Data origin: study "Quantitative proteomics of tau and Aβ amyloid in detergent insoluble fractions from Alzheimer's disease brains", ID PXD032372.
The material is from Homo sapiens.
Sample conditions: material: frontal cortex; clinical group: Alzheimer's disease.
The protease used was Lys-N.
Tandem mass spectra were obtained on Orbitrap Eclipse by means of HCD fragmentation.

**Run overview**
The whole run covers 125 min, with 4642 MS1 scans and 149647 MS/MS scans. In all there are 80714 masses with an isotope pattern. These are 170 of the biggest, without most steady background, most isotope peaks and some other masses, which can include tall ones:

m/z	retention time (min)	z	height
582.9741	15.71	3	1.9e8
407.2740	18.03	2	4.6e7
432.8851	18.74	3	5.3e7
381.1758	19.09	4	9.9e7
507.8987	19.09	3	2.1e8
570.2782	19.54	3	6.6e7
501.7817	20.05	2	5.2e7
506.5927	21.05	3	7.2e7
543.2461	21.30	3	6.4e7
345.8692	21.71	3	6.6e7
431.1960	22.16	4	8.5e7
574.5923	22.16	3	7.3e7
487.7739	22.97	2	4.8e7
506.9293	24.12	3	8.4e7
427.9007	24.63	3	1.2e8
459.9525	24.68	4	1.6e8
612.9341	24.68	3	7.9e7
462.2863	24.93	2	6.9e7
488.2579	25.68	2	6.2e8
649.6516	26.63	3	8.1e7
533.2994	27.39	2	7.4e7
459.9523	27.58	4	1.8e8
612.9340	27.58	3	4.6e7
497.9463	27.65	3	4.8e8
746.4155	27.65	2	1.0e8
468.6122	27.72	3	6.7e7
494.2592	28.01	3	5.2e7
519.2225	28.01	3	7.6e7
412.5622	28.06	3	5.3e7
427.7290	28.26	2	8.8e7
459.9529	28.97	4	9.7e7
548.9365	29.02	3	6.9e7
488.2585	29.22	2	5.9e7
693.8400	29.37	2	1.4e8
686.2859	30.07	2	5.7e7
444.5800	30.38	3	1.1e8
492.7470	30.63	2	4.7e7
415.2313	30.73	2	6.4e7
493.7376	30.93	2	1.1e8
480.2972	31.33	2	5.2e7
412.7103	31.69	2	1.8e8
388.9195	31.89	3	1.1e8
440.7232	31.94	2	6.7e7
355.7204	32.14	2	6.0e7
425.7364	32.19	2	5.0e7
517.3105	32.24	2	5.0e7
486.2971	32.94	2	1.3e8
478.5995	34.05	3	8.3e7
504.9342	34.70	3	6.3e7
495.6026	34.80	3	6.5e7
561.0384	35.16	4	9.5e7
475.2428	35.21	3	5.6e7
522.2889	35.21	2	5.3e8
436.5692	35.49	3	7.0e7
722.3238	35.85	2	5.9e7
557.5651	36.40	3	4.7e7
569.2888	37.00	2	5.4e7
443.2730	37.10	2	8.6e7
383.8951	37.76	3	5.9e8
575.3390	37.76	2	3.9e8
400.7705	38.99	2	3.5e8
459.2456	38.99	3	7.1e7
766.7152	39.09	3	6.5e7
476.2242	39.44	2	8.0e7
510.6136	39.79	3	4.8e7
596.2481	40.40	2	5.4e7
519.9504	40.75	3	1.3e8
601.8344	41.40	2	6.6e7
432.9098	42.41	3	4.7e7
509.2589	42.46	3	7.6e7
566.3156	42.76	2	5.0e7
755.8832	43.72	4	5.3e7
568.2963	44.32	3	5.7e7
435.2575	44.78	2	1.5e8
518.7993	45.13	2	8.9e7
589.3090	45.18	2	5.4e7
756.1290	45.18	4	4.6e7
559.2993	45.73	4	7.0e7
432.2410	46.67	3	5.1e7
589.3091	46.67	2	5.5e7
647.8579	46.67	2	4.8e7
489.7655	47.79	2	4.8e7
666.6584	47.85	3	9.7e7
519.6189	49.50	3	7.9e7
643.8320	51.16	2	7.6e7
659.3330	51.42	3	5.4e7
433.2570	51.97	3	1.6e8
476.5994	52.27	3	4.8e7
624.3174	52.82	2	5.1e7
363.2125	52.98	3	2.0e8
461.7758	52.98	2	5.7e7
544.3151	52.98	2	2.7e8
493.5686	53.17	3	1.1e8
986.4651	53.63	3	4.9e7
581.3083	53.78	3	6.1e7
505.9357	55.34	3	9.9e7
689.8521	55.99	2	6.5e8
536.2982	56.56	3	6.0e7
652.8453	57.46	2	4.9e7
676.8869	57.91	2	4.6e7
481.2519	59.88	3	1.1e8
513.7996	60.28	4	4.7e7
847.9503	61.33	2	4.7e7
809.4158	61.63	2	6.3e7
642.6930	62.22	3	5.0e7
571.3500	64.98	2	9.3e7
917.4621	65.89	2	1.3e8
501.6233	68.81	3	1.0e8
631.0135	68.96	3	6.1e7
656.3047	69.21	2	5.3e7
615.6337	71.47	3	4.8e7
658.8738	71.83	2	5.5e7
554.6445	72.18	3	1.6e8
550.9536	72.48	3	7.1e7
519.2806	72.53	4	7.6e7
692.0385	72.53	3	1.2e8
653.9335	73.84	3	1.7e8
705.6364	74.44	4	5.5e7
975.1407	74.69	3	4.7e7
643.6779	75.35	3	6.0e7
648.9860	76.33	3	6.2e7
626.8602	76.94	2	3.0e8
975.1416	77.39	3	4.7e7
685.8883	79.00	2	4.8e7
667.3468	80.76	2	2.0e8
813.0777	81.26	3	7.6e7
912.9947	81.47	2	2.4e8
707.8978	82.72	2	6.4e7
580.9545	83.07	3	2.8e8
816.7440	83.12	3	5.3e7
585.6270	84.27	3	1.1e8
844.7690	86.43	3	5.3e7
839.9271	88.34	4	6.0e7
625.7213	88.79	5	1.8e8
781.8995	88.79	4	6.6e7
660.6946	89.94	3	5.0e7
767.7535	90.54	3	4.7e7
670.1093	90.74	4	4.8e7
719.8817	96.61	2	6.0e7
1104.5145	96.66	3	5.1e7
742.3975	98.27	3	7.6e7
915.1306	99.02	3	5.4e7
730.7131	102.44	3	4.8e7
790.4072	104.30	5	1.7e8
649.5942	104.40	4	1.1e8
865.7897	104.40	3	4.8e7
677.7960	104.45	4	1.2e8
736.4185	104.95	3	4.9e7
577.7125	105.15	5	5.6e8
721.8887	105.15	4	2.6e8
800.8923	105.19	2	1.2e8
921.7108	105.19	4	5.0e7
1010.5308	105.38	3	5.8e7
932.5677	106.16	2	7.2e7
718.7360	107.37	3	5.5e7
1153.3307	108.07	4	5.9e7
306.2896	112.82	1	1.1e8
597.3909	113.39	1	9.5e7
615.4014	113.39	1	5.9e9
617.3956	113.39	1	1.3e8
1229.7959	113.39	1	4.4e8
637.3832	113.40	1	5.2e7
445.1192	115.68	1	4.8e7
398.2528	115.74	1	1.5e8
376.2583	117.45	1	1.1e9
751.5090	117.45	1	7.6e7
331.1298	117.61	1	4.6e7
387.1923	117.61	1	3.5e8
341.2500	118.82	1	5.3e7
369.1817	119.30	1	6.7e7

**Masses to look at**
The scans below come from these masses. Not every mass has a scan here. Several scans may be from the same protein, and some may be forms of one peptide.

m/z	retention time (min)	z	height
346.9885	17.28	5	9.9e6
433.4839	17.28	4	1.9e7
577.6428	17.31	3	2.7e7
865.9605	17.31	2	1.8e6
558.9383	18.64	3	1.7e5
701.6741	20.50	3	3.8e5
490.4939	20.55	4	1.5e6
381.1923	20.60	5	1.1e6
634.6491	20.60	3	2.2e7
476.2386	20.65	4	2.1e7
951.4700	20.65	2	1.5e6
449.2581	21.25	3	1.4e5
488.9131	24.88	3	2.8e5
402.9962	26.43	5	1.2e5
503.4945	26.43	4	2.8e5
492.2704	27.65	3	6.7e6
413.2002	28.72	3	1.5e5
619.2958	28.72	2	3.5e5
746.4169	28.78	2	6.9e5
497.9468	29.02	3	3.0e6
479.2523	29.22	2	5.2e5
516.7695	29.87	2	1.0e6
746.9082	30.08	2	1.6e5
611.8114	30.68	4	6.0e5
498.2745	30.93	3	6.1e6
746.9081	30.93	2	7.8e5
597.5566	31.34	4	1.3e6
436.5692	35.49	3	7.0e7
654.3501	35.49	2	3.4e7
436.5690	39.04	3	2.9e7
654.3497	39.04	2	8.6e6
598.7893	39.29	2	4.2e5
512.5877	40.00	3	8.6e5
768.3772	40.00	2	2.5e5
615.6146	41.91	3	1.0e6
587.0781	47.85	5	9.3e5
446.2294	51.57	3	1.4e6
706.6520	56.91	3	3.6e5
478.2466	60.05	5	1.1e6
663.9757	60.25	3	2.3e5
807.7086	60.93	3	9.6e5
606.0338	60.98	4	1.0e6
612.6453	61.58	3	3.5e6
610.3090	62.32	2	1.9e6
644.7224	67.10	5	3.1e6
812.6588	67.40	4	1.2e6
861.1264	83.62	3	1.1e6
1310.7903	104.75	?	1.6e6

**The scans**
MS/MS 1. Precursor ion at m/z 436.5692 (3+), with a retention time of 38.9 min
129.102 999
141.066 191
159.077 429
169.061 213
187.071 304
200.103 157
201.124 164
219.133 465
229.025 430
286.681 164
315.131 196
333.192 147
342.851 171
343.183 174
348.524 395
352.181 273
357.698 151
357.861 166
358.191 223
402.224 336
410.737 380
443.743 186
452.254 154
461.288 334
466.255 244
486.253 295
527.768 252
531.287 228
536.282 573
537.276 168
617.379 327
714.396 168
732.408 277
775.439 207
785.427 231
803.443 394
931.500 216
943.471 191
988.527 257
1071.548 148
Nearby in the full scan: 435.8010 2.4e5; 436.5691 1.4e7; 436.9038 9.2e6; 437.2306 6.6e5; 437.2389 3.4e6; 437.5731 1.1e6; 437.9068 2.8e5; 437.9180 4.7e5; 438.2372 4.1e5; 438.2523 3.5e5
Proposed sequence: KGFKGVDAQGTLS, very high
Peak identities:
b11-18(2+) 536.282
y2 219.133
int(GT) 159.077
b8 803.443
b8(2+) 402.224
b4 461.288
b6 617.379
int(DA) 187.071
b10-17(2+) 486.253
b7 732.408
b10 988.527
b9(2+) 466.255
b8-18 785.427
b7-17(2+) 358.191
b9 931.500
int(DAQ) 315.131
int(GT-18) 141.066
b7-18 714.396
y2-18 201.124
int(AQ) 200.103
b7-18(2+) 357.698
b11-18 1071.548
b3 333.192

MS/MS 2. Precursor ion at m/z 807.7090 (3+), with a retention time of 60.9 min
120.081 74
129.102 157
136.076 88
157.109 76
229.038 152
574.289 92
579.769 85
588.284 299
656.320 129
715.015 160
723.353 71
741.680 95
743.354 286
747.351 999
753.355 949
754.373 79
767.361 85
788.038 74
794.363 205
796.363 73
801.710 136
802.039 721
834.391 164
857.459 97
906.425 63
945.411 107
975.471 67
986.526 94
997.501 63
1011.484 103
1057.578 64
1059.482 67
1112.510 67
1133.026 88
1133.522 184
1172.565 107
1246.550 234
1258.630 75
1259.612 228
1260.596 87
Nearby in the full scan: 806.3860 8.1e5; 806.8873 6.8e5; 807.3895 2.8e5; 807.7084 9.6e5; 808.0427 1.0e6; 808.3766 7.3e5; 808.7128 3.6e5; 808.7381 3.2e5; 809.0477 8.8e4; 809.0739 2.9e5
Proposed sequence: RFSWGAEGQRPGFGYGGRASDY, high
Peak identities:
precursor-17(3+) 802.039
b10(2+) 588.284
y12 1246.550
y15(2+) 794.363
y21(2+) iso1 1133.522
b7 834.391
precursor-18(3+) 801.710
b12-18(2+) 656.320
y9 945.411
immonium Y 136.076
y21(2+) 1133.026
b14(2+) 767.361
b10-17(2+) 579.769
immonium F 120.081
b18-17(2+) 975.471
y20(2+) 1059.482

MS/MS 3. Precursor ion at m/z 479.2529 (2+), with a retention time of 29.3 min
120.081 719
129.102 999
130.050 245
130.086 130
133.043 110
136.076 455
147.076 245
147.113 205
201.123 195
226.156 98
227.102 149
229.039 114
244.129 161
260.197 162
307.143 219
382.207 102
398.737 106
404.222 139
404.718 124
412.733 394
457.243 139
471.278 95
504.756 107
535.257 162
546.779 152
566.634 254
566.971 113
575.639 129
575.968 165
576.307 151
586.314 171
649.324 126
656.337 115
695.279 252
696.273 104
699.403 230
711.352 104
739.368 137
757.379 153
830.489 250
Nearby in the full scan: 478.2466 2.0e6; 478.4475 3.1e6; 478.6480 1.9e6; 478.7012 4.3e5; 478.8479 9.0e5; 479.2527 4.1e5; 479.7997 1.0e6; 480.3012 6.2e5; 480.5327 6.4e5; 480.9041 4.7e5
Proposed sequence: KGVDAQGTLS[-18.0106], very low
Peak identities:
y2 201.123
b8 757.379
b8-18 739.368
b7 656.337
b4-18 382.207

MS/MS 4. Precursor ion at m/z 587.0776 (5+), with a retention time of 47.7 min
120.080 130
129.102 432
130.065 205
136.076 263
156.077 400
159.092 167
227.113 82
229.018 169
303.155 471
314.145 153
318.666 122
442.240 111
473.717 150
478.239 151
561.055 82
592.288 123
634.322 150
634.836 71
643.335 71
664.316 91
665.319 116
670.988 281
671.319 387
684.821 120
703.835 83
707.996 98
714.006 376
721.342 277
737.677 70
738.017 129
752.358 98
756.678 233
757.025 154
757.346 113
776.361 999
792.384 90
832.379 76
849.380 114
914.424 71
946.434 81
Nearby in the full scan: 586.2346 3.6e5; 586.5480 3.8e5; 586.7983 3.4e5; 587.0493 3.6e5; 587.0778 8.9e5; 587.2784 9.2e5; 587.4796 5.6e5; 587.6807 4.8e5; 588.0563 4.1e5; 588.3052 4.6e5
Proposed sequence: SRFSWGAEGQRPGFGYGGRASDYKSAH, high
Peak identities:
b22(3+) 776.361
y5(2+) 303.155
y1 156.077
b12-18(2+) 671.319
y20(3+) 714.006
y19(3+) 670.988
b6 721.342
immonium Y 136.076
immonium W 159.092
y3 314.145
b4 478.239
immonium F 120.080
b21(3+) 738.017
y13(2+) 684.821
y4 442.240
b5 664.316
b7 792.384
y2 227.113
y21(3+) 737.677

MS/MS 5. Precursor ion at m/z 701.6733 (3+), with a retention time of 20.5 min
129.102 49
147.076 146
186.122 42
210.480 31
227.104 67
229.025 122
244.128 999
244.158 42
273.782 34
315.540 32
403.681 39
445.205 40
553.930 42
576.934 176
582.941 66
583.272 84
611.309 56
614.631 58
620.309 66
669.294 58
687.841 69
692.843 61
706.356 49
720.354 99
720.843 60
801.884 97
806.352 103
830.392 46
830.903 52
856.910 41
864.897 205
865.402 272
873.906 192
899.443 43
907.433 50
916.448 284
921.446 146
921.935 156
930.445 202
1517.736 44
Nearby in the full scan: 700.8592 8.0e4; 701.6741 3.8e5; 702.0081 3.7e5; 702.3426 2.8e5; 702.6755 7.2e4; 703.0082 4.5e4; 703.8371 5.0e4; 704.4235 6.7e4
Proposed sequence: GSGKDSHHPARTAHYGSLPQ, high
Peak identities:
y2 244.128
b17-17(2+) 865.402
b17-18(2+) 864.897
b18(2+) 930.445
b17(2+) 873.906
b18-17(2+) 921.935
y1 147.076
b18-18(2+) 921.446
b8 806.352
b14(2+) 720.354
b15(2+) 801.884
y2-17 227.104
b7 669.294
b16(2+) 830.392
int(GK) 186.122
b5 445.205
b8(2+) 403.681

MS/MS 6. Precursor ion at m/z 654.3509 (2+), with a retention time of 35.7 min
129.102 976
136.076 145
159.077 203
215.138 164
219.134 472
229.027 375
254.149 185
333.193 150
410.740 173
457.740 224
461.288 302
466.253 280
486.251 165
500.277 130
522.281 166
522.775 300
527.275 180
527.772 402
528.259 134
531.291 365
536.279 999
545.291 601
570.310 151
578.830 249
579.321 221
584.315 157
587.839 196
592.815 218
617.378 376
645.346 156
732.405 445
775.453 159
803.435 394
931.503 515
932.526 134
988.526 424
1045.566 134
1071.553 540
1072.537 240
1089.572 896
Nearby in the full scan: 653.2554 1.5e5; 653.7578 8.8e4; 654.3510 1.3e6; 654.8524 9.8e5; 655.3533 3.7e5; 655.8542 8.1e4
The same neutral mass as scan 1, at another charge, but 3 min earlier. Recurring here: scan 1's b4, b6, b7, b8, b9, b9(2+), b10 and y2.
Proposed sequence: KGFKGVDAQGTLS, very high
Peak identities:
b11-18(2+) 536.279
b11 1089.572
b11(2+) 545.291
b11-18 1071.553
b9 931.503
y2 219.134
b7 732.405
b10 988.526
b8 803.435
b6 617.378
b4 461.288
b9(2+) 466.253
b11-17 1072.537
b9-17(2+) 457.740
int(GT) 159.077
b10-17(2+) 486.251
int(TL) 215.138
a8 775.453
precursor-18(2+) 645.346
b3 333.193

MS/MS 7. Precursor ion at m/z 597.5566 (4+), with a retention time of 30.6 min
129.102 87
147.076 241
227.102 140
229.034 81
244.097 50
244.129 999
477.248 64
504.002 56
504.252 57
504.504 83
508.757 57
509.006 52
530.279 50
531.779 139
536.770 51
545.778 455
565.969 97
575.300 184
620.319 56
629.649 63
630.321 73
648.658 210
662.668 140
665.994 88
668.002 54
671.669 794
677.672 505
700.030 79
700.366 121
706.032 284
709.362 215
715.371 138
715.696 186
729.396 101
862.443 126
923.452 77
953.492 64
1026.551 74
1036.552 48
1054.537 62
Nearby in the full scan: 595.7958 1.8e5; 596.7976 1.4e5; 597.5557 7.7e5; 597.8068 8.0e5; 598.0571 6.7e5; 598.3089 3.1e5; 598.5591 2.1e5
Against scan 5, this peptide measures about 284.20 Da heavier. Shared peaks include scan 5's y1 and y2. Moved by the same mass, divided by the ion's charge: scan 5's b5 to 729.396 (b7 here), b7 to 953.492 (b9 here), b8(2+) to 545.778 (b10(2+) here), b14(2+) to 862.443 (b16(2+) here).
Proposed sequence: KRGSGKDSHHPARTAHYGSLPQ, high
Peak identities:
y2 244.129
b19(3+) 677.672
b10(2+) 545.778
y1 147.076
b18(3+) 648.658
b16(3+) 575.300
y2-17 227.102
b20(3+) 715.371
b16(2+) 862.443
b7 729.396
b9 953.492
b9(2+) 477.248
b17(3+) 629.649
b10-18(2+) 536.770

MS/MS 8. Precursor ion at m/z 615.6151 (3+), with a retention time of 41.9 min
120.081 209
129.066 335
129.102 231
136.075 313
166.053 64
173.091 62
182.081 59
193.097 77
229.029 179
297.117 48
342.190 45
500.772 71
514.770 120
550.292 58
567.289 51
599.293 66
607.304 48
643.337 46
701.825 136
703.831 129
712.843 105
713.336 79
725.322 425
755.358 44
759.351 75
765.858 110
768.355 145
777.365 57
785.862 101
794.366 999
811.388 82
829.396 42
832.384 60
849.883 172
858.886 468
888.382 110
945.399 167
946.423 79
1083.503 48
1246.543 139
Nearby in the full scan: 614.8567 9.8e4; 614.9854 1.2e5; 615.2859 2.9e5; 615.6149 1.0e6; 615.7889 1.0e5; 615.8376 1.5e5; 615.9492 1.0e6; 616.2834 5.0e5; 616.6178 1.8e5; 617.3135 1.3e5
Relative to scan 2, the neutral mass is about 576.28 Da lighter. Recurring here: scan 2's y9, y12 and y15(2+).
Proposed sequence: GAEGQRPGFGYGGRASDY, very high
Peak identities:
y15(2+) 794.366
y16(2+) 858.886
y7 725.322
b2 129.066
immonium Y 136.075
immonium F 120.081
y16-18(2+) 849.883
y9 945.399
y12 1246.543
y13(2+) 701.825
y14(2+) 765.858
y8 888.382
y15-17(2+) 785.862
b6 599.293
b17(2+) 832.384
y1 182.081
b4-18 297.117
int(GQR) 342.190

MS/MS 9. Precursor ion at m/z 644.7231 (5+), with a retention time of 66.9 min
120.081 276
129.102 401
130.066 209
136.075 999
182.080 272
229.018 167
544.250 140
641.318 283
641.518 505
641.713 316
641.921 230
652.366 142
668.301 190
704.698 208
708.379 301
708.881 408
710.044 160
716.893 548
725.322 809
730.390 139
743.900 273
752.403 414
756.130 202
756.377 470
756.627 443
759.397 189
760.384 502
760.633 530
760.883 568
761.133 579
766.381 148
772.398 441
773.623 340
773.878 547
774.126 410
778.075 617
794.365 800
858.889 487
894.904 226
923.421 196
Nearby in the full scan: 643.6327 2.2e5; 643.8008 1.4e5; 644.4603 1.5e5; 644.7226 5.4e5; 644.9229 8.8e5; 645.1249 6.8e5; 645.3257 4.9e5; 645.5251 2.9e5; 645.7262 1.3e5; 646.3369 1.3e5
Compared with scan 8, the neutral mass is about 1374.76 Da heavier. Recurring here: that scan's y1, y7, y15(2+) and y16(2+).
Proposed sequence: KGRGLSLSRFSWGAEGQRPGFGYGGRASDY, high
Peak identities:
immonium Y 136.075
y7 725.322
y15(2+) 794.365
b22(3+) 778.075
b13(2+) 716.893
precursor-17(5+) iso1 641.518
y16(2+) 858.889
b14(2+) 752.403
b13-17(2+) iso1 708.881
precursor-17(5+) iso2 641.713
b13-17(2+) 708.379
precursor-17(5+) 641.318
immonium F 120.081
b14-17(2+) 743.900
y1 182.080
y6 668.301
b20(3+) 710.044

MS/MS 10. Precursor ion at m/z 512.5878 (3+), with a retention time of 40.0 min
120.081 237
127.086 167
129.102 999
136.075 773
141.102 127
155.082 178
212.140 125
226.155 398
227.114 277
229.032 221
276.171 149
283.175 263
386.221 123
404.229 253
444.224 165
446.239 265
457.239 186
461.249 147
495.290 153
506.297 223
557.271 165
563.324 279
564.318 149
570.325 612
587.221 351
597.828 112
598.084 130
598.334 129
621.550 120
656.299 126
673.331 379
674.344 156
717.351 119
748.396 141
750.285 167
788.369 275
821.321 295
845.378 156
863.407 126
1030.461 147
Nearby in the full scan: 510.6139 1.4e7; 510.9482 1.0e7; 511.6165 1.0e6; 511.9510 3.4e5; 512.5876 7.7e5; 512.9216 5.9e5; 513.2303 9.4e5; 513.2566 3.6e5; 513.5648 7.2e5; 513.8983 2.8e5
Proposed sequence: KFQGPDN[+0.9840]GQGPKYV, very high
Peak identities:
immonium Y 136.075
b6 673.331
y5 563.324
int(GPKY) 446.239
int(GPK) 283.175
b3 404.229
immonium F 120.081
y4 506.297
b4-17 444.224
y6-17 674.344
b8 845.378
b2 276.171
b10 1030.461
b4 461.249
y7 748.396
b6-17 656.299
b3-18 386.221

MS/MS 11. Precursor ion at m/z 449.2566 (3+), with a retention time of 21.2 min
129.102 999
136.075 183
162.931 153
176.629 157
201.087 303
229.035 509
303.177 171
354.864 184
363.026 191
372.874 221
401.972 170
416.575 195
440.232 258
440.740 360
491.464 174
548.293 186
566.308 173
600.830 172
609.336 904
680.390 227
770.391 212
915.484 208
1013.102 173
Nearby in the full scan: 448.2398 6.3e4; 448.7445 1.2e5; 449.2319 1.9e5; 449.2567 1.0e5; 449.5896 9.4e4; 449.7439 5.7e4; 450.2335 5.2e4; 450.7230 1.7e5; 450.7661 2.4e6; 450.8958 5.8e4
Proposed sequence: no reliable match

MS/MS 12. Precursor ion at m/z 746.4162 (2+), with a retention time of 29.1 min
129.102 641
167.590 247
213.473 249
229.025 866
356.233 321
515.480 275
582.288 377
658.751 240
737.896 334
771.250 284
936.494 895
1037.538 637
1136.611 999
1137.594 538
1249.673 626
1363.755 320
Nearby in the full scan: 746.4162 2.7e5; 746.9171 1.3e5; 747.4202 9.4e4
Proposed sequence: KNIVTPRTPPPSQG, high
Peak identities:
y11 1136.611
y9 936.494
y10 1037.538
y12 1249.673
y6 582.288
precursor-17(2+) 737.896
b3 356.233
y13 1363.755

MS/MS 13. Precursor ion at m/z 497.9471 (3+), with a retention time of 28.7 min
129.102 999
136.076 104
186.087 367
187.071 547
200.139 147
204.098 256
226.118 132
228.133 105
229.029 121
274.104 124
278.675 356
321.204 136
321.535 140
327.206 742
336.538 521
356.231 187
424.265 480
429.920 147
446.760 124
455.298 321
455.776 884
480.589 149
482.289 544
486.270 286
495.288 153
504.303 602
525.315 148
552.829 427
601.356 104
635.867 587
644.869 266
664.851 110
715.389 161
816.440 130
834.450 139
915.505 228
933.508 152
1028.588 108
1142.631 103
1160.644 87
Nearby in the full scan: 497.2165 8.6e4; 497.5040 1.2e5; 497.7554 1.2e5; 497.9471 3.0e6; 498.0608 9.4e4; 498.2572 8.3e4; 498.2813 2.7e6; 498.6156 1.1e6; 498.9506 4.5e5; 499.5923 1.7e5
Proposed sequence: KNIVTPRTPPPSQG, very high
Peak identities:
b8(2+) 455.776
b6(2+) 327.206
b9(2+) 504.303
b12-18(2+) 635.867
y2-17 187.071
b10(2+) 552.829
y2-18 186.087
b5(2+) 278.675
b4 455.298
b12(2+) 644.869
y2 204.098
b3 356.231
int(NI-28) 200.139
b2-17 226.118
y3-17 274.104
int(NI) 228.133
b11(2+) 601.356

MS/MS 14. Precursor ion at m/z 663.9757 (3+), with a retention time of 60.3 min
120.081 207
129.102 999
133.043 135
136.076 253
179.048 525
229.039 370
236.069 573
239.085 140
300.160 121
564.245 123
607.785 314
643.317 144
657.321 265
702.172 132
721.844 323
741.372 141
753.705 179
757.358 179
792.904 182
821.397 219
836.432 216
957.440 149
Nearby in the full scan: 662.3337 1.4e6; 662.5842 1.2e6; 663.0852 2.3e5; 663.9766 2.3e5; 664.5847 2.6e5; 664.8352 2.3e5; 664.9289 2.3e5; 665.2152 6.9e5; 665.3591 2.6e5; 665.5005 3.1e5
Proposed sequence: KEGAREEDLDAVEAQIGC[+57.0215], high
Peak identities:
y2 236.069
y1 179.048
b13(2+) 721.844
b11(2+) 607.785
b12(2+) 657.321
b15(2+) 821.397
b14(2+) 757.358
immonium C(cam) 133.043

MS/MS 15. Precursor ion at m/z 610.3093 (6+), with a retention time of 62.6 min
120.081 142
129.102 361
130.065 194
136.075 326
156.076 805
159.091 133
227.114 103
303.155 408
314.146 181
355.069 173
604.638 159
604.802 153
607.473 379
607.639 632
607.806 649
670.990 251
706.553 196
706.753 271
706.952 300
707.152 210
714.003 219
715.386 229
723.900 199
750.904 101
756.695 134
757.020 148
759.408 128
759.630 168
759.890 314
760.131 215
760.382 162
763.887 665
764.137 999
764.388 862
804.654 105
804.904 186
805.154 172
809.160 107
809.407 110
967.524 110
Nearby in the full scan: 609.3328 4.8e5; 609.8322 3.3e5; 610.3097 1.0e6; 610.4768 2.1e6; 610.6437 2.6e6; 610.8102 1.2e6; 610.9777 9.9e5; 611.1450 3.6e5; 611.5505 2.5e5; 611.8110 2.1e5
Proposed sequence: KGR[+14.0157]GLSLSRFSWGAEGQRPGFGYGGRASDYKSAH, very low; or KGRGLSLSR[+14.0157]FSWGAEGQRPGFGYGGRASDYKSAH, very low
Positional isomers that this scan does not fully resolve.
Peak identities for the leading candidate:
y1 156.076
precursor-17(6+) iso2 607.806
precursor-17(6+) iso1 607.639
y5(2+) 303.155
precursor-17(6+) 607.473
immonium Y 136.075
y19(3+) 670.990
b13-17(2+) 715.386
y20(3+) 714.003
b13(2+) 723.900
y3 314.146
immonium F 120.081
y22(3+) 756.695
immonium W 159.091
y2 227.114
b14-17(2+) 750.904

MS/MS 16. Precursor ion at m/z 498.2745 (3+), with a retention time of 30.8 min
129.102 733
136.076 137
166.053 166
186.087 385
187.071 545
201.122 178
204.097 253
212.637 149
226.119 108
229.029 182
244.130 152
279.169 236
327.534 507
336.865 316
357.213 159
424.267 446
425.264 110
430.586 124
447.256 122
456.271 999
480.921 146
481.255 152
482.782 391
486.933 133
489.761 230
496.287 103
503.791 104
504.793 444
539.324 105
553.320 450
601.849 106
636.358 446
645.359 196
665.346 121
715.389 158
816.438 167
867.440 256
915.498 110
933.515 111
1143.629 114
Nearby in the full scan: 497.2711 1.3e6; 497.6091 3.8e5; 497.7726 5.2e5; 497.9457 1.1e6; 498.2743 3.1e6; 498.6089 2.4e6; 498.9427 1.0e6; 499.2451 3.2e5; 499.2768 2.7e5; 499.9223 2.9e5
Compared with scan 13, the neutral mass is about 0.98 Da heavier. The peaks in common include scan 13's y2. Shifted by that mass, divided by the ion's charge: that scan's b3 to 357.213, b5(2+) to 279.169, b8(2+) to 456.271, b9(2+) to 504.793, b10(2+) to 553.320.
Proposed sequence: KN[+0.9840]IVTPRTPPPSQG, very high
Peak identities:
b8(2+) 456.271
y2-17 187.071
b10(2+) 553.320
b12-18(2+) 636.358
b9(2+) 504.793
y2-18 186.087
y2 204.097
b5(2+) 279.169
b12(2+) 645.359
int(VT) 201.122
b3 357.213
b2 244.130
b8-18(2+) 447.256
b2-18 226.119
b11(2+) 601.849
b5-18 539.324
b9-17(2+) 496.287

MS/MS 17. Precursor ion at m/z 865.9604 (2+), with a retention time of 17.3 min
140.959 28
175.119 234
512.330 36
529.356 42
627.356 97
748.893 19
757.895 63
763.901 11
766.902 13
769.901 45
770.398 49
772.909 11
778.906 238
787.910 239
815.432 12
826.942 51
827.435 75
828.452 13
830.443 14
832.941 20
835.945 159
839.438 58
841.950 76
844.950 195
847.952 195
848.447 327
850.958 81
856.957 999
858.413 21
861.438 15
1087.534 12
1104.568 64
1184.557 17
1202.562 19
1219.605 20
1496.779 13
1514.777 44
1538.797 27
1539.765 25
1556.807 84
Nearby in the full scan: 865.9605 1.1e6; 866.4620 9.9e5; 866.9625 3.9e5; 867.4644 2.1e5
Proposed sequence: KLGGRDSRSGSPMARR, high
Peak identities:
precursor-18(2+) 856.957
b15(2+) 778.906
y1 175.119
b6 627.356
b15 1556.807
y10 1104.568
b15-17(2+) 770.398
b15-18(2+) 769.901
b5 512.330
b15-18 1538.797
y11 1219.605
y11-17 1202.562
y8 861.438
y10-17 1087.534

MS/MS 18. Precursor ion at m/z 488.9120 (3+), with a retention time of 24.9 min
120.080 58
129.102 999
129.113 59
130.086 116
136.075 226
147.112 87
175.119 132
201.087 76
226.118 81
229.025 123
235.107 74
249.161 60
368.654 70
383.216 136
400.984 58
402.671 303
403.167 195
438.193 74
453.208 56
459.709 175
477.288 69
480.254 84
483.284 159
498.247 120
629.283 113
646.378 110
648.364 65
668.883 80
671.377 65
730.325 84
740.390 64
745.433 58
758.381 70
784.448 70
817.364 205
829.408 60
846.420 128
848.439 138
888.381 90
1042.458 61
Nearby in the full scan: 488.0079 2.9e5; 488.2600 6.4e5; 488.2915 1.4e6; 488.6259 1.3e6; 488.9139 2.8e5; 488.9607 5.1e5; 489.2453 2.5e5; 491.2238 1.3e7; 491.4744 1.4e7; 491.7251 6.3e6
Proposed sequence: KYLATASTMDHAR, very high
Peak identities:
immonium Y 136.075
y7 817.364
y3 383.216
y1 175.119
y4 498.247
y5 629.283
y6 730.325
b6 648.364
immonium R 129.113

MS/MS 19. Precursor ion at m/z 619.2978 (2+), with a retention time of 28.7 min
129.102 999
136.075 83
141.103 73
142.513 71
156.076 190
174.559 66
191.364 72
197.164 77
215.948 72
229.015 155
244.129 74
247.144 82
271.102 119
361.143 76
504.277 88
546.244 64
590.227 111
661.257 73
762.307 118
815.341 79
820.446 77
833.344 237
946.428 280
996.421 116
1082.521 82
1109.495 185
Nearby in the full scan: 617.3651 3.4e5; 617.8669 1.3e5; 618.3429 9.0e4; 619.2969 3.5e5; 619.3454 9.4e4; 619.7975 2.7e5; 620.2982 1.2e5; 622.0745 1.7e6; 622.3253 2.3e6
Proposed sequence: KYLATASTMDH, very high
Peak identities:
y9 946.428
y8 833.344
y1 156.076
y10 1109.495
y2 271.102
y7 762.307
y5 590.227
immonium Y 136.075
b10 1082.521
y8-18 815.341
int(ATA) 244.129
y6 661.257
y10-18(2+) 546.244

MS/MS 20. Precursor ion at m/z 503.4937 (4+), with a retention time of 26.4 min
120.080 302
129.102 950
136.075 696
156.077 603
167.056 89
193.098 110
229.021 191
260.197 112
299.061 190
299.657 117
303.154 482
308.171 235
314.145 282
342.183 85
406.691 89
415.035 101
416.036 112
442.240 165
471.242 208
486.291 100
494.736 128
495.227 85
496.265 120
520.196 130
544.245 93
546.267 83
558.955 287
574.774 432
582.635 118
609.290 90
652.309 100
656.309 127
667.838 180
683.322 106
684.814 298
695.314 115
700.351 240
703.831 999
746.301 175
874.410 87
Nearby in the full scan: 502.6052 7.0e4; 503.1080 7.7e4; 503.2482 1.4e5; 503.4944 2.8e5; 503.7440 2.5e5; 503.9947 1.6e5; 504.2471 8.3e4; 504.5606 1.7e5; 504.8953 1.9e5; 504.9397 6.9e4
Compared with scan 4, this peptide measures about 920.41 Da lighter. Recurring here: scan 4's y1, y3, y4, y5(2+) and y13(2+).
Proposed sequence: GQRPGFGYGGRASDYKSAH, very high
Peak identities:
b14(2+) 703.831
immonium Y 136.075
y1 156.077
y5(2+) 303.154
y11(2+) 574.774
immonium F 120.080
y13(2+) 684.814
y3 314.145
b7 700.351
y4 442.240
y12(2+) 656.309
b5 496.265
b14-17(2+) 695.314
b7-17 683.322
y17(3+) 609.290
b3 342.183
y10(2+) 546.267

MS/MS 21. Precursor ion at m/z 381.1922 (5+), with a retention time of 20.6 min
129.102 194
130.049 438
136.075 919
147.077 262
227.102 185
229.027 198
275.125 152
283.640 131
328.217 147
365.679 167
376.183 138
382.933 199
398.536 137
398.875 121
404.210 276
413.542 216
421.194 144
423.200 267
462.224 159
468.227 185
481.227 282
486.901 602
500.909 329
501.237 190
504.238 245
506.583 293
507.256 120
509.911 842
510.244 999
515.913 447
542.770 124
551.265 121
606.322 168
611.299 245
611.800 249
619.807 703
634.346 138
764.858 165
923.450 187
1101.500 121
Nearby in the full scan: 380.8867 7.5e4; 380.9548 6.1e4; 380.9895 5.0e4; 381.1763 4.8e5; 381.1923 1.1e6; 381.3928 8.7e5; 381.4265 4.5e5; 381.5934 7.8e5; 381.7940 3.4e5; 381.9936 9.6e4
Relative to scan 5, this peptide measures about 201.07 Da lighter. Recurring here: that scan's y1. Moved by the same mass, divided by the ion's charge: that scan's b7 to 468.227 (b4 here), b14(2+) to 619.807 (b11(2+) here).
Proposed sequence: KDSHHPARTAHYGSLPQ, high
Peak identities:
immonium Y 136.075
b11(2+) 619.807
b13(3+) 486.901
b14(3+) 515.913
y1-17 130.049
y1 147.077
b11-17(2+) iso1 611.800
b11-17(2+) 611.299
b11(3+) 413.542
b4 468.227
b2-17 227.102
b14-17(2+) 764.858
int(HH) 275.125
b10-17(2+) 542.770
b9-17(2+) 507.256

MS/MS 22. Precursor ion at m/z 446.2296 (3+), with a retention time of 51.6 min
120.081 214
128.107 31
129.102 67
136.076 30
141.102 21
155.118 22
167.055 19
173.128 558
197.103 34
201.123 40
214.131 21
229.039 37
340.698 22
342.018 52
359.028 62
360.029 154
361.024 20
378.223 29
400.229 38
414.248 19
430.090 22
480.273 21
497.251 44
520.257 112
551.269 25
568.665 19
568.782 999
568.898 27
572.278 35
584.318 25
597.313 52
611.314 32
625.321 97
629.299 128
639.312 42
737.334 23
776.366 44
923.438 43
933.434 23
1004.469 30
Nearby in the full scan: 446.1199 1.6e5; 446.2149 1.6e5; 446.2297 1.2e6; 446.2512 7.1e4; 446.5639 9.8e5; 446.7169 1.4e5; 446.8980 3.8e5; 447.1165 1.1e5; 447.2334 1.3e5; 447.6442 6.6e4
Proposed sequence: SIGRFFGGDRGAP, very high
Peak identities:
y11(2+) 568.782
a2 173.128
immonium F 120.081
y7 629.299
y12(2+) 625.321
y8 776.366
y9 923.438
b2 201.123
y4 400.229
y6 572.278
b12(2+) 611.314
int(GR) 214.131
b4 414.248

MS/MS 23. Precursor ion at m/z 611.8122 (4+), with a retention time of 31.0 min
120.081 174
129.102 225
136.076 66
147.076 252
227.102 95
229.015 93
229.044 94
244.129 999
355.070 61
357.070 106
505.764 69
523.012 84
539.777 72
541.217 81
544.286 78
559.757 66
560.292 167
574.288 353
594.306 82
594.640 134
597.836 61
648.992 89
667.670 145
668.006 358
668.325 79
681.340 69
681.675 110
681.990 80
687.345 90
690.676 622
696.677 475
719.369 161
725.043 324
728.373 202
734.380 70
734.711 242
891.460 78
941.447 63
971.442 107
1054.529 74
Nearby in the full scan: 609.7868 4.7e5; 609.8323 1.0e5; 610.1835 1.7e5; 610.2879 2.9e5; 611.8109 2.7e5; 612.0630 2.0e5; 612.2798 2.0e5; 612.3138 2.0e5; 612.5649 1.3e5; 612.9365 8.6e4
Proposed sequence: KRGSGKDSH[+57.0215]HPARTAHYGSLPQ, very low; or KRGSGKDSHH[+57.0215]PARTAHYGSLPQ, very low; or KRGSGKD[+57.0215]SHHPARTAHYGSLPQ, very low; or KRGSGK[+57.0215]DSHHPARTAHYGSLPQ, very low
Positional isomers that this scan does not fully resolve.
Peak identities for the leading candidate:
y2 244.129
b19(3+) 696.677
b10(2+) 574.288
y1 147.076
b18(3+) 667.670
b16(3+) iso1 594.640
y2-17 227.102
b16(3+) 594.306
b20(3+) 734.380
b9(2+) 505.764
immonium Y 136.076

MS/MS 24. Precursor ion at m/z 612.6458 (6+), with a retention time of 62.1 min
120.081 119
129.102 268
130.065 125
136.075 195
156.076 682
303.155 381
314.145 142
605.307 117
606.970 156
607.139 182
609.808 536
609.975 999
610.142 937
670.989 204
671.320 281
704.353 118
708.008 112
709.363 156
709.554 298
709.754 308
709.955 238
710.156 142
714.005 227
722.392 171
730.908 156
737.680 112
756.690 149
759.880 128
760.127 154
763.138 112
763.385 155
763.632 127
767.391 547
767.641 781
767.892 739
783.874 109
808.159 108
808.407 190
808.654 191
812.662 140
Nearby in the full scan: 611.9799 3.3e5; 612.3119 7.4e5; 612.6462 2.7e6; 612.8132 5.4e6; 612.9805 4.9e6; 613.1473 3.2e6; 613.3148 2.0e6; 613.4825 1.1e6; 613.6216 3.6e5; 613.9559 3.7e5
Proposed sequence: KGR[+28.0313]GLSLSRFSWGAEGQRPGFGYGGRASDYKSAH, very low; or KGRGLSLSR[+28.0313]FSWGAEGQRPGFGYGGRASDYKSAH, very low
Positional isomers that this scan does not fully resolve.
Peak identities for the leading candidate:
precursor-17(6+) iso1 609.975
precursor-17(6+) iso2 610.142
y1 156.076
precursor-17(6+) 609.808
y5(2+) 303.155
y19(3+) iso1 671.320
y20(3+) 714.005
y19(3+) 670.989
immonium Y 136.075
b13-17(2+) 722.392
b13(2+) 730.908
y22(3+) 756.690
y3 314.145
immonium F 120.081
y5 605.307
y21(3+) 737.680

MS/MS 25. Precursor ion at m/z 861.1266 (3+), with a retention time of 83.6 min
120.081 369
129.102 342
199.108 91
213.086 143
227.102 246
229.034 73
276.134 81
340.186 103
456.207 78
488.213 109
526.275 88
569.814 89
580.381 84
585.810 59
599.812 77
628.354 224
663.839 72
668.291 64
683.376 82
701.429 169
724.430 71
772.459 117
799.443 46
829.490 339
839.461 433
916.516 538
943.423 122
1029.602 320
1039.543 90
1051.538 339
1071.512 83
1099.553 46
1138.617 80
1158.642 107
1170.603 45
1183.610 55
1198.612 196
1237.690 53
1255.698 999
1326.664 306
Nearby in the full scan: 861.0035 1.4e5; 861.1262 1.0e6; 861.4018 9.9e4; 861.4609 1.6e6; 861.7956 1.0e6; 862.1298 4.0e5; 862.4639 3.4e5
Proposed sequence: VGVKPVGSDPDFQPELSGAGSRLAVV, very high
Peak identities:
y13 1255.698
y10 916.516
b9 839.461
immonium F 120.081
a2 129.102
y9 829.490
b11 1051.538
y11 1029.602
b13 1326.664
int(PE) 227.102
y13(2+) 628.354
b12 1198.612
y7 701.429
int(DP) 213.086
y8 772.459
int(PDFQ) 488.213
y12 1158.642
int(PEL) 340.186
int(PE-28) 199.108
b11(2+) 526.275
b6 580.381
y14-18(2+) 683.376
int(FQ) 276.134
int(PVGSD) 456.207
b12(2+) 599.812
b13(2+) 663.839
b8 724.430
y13-18 1237.690
y22(2+) 1099.553

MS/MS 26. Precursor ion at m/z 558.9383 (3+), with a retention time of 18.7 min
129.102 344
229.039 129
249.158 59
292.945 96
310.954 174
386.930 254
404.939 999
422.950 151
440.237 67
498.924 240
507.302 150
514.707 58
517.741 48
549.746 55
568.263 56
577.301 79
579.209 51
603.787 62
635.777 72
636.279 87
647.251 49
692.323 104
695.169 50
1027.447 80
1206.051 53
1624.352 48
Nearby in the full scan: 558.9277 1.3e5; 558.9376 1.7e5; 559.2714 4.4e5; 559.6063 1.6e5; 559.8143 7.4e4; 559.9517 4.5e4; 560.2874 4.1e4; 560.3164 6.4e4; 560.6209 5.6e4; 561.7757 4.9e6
Proposed sequence: KYLATASTM[+15.9949]DHARHG, high
Peak identities:
y6 692.323
y12(2+) iso1 636.279
y9 1027.447
y5 577.301
y12(2+) 635.777
y4 440.237
y12-64(2+) 603.787
y10(2+) 549.746
y10-64(2+) 517.741

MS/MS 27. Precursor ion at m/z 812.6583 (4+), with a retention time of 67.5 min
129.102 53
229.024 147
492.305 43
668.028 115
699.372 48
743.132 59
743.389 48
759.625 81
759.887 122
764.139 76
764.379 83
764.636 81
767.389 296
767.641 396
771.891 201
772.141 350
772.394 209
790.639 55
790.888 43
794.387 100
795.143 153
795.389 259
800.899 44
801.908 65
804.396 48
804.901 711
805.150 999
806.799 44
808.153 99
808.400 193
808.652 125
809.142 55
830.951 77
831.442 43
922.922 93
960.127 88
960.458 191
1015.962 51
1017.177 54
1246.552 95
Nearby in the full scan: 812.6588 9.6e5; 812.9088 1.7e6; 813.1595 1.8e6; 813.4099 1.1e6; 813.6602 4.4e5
Proposed sequence: KGRGLSLSR[+28.0313]FSWGAEGQRPGFGYGGRASDY, very low; or KGR[+28.0313]GLSLSRFSWGAEGQRPGFGYGGRASDY, very low
Positional isomers that this scan does not fully resolve.
Peak identities for the leading candidate:
precursor-17(4+) 808.400
precursor-17(4+) iso1 808.652
b18(3+) 668.028
precursor-18(4+) 808.153
y12 1246.552
y18(2+) 922.922
b15(2+) 830.951
y19(2+) 1015.962
b9(2+) 492.305

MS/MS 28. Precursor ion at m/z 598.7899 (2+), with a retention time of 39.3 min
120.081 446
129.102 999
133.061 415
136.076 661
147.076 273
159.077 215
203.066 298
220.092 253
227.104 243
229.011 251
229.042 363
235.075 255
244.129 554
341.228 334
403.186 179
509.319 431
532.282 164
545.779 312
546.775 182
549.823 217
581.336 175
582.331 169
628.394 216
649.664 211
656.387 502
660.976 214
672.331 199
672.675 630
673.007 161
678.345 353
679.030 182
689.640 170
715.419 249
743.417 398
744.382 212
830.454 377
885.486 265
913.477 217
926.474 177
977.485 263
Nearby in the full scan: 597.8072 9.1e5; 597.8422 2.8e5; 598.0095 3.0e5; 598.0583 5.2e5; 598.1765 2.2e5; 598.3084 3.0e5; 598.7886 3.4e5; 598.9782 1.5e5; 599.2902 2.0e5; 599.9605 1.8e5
Proposed sequence: RIAPAFSSM[+15.9949]SN, very high
Peak identities:
b6 656.387
immonium F 120.081
b5 509.319
y1 133.061
b7 743.417
b8 830.454
b3 341.228
y2-17 203.066
b9 977.485
y2 220.092
a7 715.419
a6 628.394

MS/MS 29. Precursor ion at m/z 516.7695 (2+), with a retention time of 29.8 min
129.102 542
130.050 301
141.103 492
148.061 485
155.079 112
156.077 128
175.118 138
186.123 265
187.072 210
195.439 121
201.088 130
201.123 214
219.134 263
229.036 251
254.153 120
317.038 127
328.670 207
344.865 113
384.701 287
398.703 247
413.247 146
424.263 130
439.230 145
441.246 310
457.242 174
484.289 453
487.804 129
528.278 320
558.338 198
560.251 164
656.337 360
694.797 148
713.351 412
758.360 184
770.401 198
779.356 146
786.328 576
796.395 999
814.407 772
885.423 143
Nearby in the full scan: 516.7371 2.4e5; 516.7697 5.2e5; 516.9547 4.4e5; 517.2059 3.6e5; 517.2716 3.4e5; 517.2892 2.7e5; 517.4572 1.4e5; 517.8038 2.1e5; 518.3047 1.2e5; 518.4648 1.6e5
Proposed sequence: KGVD[+57.0215]AQGTLS, low; or [+57.0215]-KGVDAQGTLS, very low; or K[+57.0215]GVDAQGTLS, very low
Positional isomers that this scan does not fully resolve.
Peak identities for the leading candidate:
b8-18 796.395
b8 814.407
b7 713.351
b6 656.337
b5 528.278
b2 186.123
y2 219.134
b8-18(2+) 398.703
y2-18 201.123
b6(2+) 328.670
b4 457.242
b4-18 439.230

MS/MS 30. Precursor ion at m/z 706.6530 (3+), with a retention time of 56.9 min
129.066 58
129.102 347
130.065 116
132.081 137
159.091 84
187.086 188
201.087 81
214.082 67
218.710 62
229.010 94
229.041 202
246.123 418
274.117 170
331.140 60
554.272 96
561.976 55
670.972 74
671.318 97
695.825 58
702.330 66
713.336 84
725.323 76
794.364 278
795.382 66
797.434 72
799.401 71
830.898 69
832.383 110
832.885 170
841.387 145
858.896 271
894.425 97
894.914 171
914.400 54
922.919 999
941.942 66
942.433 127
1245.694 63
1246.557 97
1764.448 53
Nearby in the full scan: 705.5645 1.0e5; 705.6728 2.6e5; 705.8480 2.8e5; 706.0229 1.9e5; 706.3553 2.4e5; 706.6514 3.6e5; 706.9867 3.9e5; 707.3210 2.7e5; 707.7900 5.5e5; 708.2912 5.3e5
Compared with scan 8, this peptide measures about 273.11 Da heavier. The peaks in common include that scan's y7, y12, y15(2+) and y16(2+).
Proposed sequence: SWGAEGQRPGFGYGGRASDY, high
Peak identities:
y18(2+) 922.919
a2 246.123
y15(2+) 794.364
y16(2+) 858.896
b2 274.117
b16(2+) iso1 832.885
b16(2+) 832.383
y17(2+) 894.425
y12 1246.557
immonium W 159.091
int(AE) 201.087
y7 725.323
b3 331.140
int(GA) 129.066
y18-17(2+) 914.400

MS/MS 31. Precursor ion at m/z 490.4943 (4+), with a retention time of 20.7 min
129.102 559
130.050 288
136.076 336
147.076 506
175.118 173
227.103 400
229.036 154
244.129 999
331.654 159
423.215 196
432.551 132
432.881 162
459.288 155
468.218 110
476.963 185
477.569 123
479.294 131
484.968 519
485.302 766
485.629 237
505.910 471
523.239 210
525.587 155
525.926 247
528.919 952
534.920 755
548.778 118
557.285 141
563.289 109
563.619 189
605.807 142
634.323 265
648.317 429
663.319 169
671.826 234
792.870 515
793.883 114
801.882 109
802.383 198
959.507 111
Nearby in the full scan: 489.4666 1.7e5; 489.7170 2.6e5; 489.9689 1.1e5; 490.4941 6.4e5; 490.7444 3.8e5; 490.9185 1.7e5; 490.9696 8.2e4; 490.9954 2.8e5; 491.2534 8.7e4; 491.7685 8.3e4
Proposed sequence: KDSHH[+57.0215]PARTAHYGSLPQ, very low; or KDSHHPARTAH[+57.0215]YGSLPQ, very low
Positional isomers that this scan does not fully resolve.
Peak identities for the leading candidate:
b2 244.129
b14(3+) 534.920
b14-18(2+) 792.870
y1 147.076
b13(3+) 505.910
b11(2+) 648.317
b2-17 227.103
immonium Y 136.076
y1-17 130.050
b14(2+) iso1 802.383
b11(3+) iso1 432.881
b5(2+) 331.654
b11(3+) 432.551
b4 468.218
b14(2+) 801.882

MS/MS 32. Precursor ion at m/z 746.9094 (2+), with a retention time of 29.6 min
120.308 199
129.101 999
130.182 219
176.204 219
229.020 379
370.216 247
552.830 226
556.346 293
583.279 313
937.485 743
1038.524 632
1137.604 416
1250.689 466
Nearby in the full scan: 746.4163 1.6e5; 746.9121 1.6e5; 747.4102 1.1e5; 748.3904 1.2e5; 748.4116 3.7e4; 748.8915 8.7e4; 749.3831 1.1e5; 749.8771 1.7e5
Compared with scan 12, this peptide measures about 0.99 Da heavier. Shifted by that mass: that scan's y6 to 583.279, y9 to 937.485, y10 to 1038.524, y11 to 1137.604.
Proposed sequence: KNIVTPRTPPPSQ[+0.9840]G, high
Peak identities:
y9 937.485
y10 1038.524
y12 1250.689
y11 1137.604
y6 583.279
b5 556.346

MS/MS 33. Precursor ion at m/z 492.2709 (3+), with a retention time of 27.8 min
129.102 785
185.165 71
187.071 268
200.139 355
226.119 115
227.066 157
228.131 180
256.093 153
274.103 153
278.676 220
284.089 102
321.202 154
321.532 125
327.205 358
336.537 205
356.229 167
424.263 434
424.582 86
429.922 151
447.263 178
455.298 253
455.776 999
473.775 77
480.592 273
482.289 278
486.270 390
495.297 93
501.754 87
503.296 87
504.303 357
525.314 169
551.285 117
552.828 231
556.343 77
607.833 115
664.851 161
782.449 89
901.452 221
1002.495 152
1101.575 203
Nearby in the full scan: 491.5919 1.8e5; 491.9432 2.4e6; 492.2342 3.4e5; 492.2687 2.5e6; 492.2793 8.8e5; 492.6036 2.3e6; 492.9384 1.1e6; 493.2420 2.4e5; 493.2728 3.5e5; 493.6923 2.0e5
Against scan 13, this peptide measures about 17.03 Da lighter. Shared peaks include scan 13's b3, b4, b5(2+), b6(2+), b8(2+), b9(2+) and b10(2+). Shifted by that mass: scan 13's y2 to 187.071.
Proposed sequence: KNIVTPRTPPPSQ[-17.0265]G, moderate
Peak identities:
b8(2+) 455.776
precursor-18(3+) 486.270
b6(2+) 327.205
b9(2+) 504.303
y2 187.071
b4 455.298
b10(2+) 552.828
y9-18 901.452
b5(2+) 278.676
y11-18 1101.575
b8-17(2+) 447.263
b3 356.229
y13-18(2+) 664.851
y3-18 256.093
y3 274.103
y10-18 1002.495
y11-18(2+) 551.285
y12-18(2+) 607.833
b2-17 226.119
b9-18(2+) 495.297
y10-18(2+) 501.754
b5 556.343

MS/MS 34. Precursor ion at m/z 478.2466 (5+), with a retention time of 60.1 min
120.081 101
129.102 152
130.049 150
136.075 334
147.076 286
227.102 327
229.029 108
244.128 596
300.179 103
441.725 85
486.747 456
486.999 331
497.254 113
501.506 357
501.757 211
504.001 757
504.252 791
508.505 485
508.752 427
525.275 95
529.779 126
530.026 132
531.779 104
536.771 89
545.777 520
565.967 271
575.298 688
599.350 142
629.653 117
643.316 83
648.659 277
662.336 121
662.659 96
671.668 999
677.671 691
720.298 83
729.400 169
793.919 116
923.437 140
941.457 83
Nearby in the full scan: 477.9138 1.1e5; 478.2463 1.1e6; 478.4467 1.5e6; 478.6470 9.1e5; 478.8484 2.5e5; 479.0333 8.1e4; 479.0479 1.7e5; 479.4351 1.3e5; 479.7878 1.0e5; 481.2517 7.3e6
Same neutral mass as scan 7, in a different charge state, but 29 min later. Shared peaks include scan 7's b7, b10(2+), b16(3+), b17(3+), b18(3+), b19(3+), y1 and y2.
Proposed sequence: KRGSGKDSHHPARTAHYGSLPQ, high
Peak identities:
b19(3+) 677.671
b16(3+) 575.298
y2 244.128
b10(2+) 545.777
immonium Y 136.075
y2-17 227.102
y1 147.076
b18(3+) 648.659
b7 729.400
y1-17 130.049
b17(3+) 629.653
b15(2+) 793.919
b10-18(2+) 536.771

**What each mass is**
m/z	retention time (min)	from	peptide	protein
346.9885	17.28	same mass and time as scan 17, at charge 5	KLGGRDSRSGSPMARR	MBP
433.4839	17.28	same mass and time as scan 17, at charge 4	KLGGRDSRSGSPMARR	MBP
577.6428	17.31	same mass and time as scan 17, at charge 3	KLGGRDSRSGSPMARR	MBP
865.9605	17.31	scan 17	KLGGRDSRSGSPMARR	MBP
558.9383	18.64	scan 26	KYLATASTM[+15.9949]DHARHG	MBP
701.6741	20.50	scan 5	GSGKDSHHPARTAHYGSLPQ	MBP
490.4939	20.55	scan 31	KDSHH[+57.0215]PARTAHYGSLPQ (only a guess)	MBP, if the peptide is right
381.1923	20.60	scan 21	KDSHHPARTAHYGSLPQ	MBP
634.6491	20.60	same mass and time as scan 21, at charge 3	KDSHHPARTAHYGSLPQ	MBP
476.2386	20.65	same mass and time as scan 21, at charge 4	KDSHHPARTAHYGSLPQ	MBP
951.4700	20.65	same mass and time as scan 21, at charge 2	KDSHHPARTAHYGSLPQ	MBP
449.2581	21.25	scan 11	unassigned	-
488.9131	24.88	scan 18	KYLATASTMDHAR	MBP
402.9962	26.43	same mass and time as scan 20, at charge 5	GQRPGFGYGGRASDYKSAH	MBP
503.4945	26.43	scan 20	GQRPGFGYGGRASDYKSAH	MBP
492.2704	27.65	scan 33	KNIVTPRTPPPSQ[-17.0265]G (uncertain)	MBP, if the peptide is right
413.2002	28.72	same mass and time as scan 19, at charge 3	KYLATASTMDH	MBP
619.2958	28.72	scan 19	KYLATASTMDH	MBP
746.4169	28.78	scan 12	KNIVTPRTPPPSQG	MBP
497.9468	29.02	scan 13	KNIVTPRTPPPSQG	MBP
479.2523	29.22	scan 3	KGVDAQGTLS[-18.0106] (only a guess)	MBP, if the peptide is right
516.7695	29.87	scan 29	KGVD[+57.0215]AQGTLS (only a guess)	MBP, if the peptide is right
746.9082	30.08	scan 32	KNIVTPRTPPPSQ[+0.9840]G	MBP
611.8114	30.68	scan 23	KRGSGKDSH[+57.0215]HPARTAHYGSLPQ (only a guess)	MBP, if the peptide is right
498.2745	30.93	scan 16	KN[+0.9840]IVTPRTPPPSQG	MBP
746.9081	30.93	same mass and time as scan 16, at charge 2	KN[+0.9840]IVTPRTPPPSQG	MBP
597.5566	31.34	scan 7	KRGSGKDSHHPARTAHYGSLPQ	MBP
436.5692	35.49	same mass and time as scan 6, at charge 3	KGFKGVDAQGTLS	MBP
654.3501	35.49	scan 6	KGFKGVDAQGTLS	MBP
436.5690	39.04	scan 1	KGFKGVDAQGTLS	MBP
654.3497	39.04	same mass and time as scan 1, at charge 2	KGFKGVDAQGTLS	MBP
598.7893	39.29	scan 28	RIAPAFSSM[+15.9949]SN	TXNL1
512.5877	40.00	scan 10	KFQGPDN[+0.9840]GQGPKYV	TXNL1
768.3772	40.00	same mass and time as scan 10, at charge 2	KFQGPDN[+0.9840]GQGPKYV	TXNL1
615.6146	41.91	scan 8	GAEGQRPGFGYGGRASDY	MBP
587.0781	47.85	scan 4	SRFSWGAEGQRPGFGYGGRASDYKSAH	MBP
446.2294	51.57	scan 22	SIGRFFGGDRGAP	MBP
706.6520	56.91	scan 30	SWGAEGQRPGFGYGGRASDY	MBP
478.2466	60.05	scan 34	KRGSGKDSHHPARTAHYGSLPQ	MBP
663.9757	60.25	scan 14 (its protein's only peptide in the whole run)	KEGAREEDLDAVEAQIGC[+57.0215]	FBXO3 (rests on one peptide)
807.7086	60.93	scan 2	RFSWGAEGQRPGFGYGGRASDY	MBP
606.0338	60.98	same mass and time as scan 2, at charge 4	RFSWGAEGQRPGFGYGGRASDY	MBP
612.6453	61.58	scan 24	KGR[+28.0313]GLSLSRFSWGAEGQRPGFGYGGRASDYKSAH (only a guess)	MBP, if the peptide is right
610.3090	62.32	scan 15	KGR[+14.0157]GLSLSRFSWGAEGQRPGFGYGGRASDYKSAH (only a guess)	MBP, if the peptide is right
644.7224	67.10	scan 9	KGRGLSLSRFSWGAEGQRPGFGYGGRASDY	MBP
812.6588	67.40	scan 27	KGRGLSLSR[+28.0313]FSWGAEGQRPGFGYGGRASDY (only a guess)	MBP, if the peptide is right
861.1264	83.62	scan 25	VGVKPVGSDPDFQPELSGAGSRLAVV	TXNL1
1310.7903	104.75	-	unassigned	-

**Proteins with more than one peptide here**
- Scans 1, 2, 4, 5, 6, 7, 8, 9, 12, 13, 16, 17, 18, 19, 20, 21, 22, 26, 30, 32 and 34: 16 peptides of Myelin basic protein (MBP, P02686). These scans cover residues 147-161, 174-208, 225-285 and 289-304 of its 304 residues. Scans 3, 15, 23, 24, 27, 29, 31 and 33 may belong here too.
- Scans 10, 25 and 28: 3 peptides of Thioredoxin-like protein 1 (TXNL1, O43396). These scans cover residues 2-27, 39-49 and 181-194 of its 289 residues.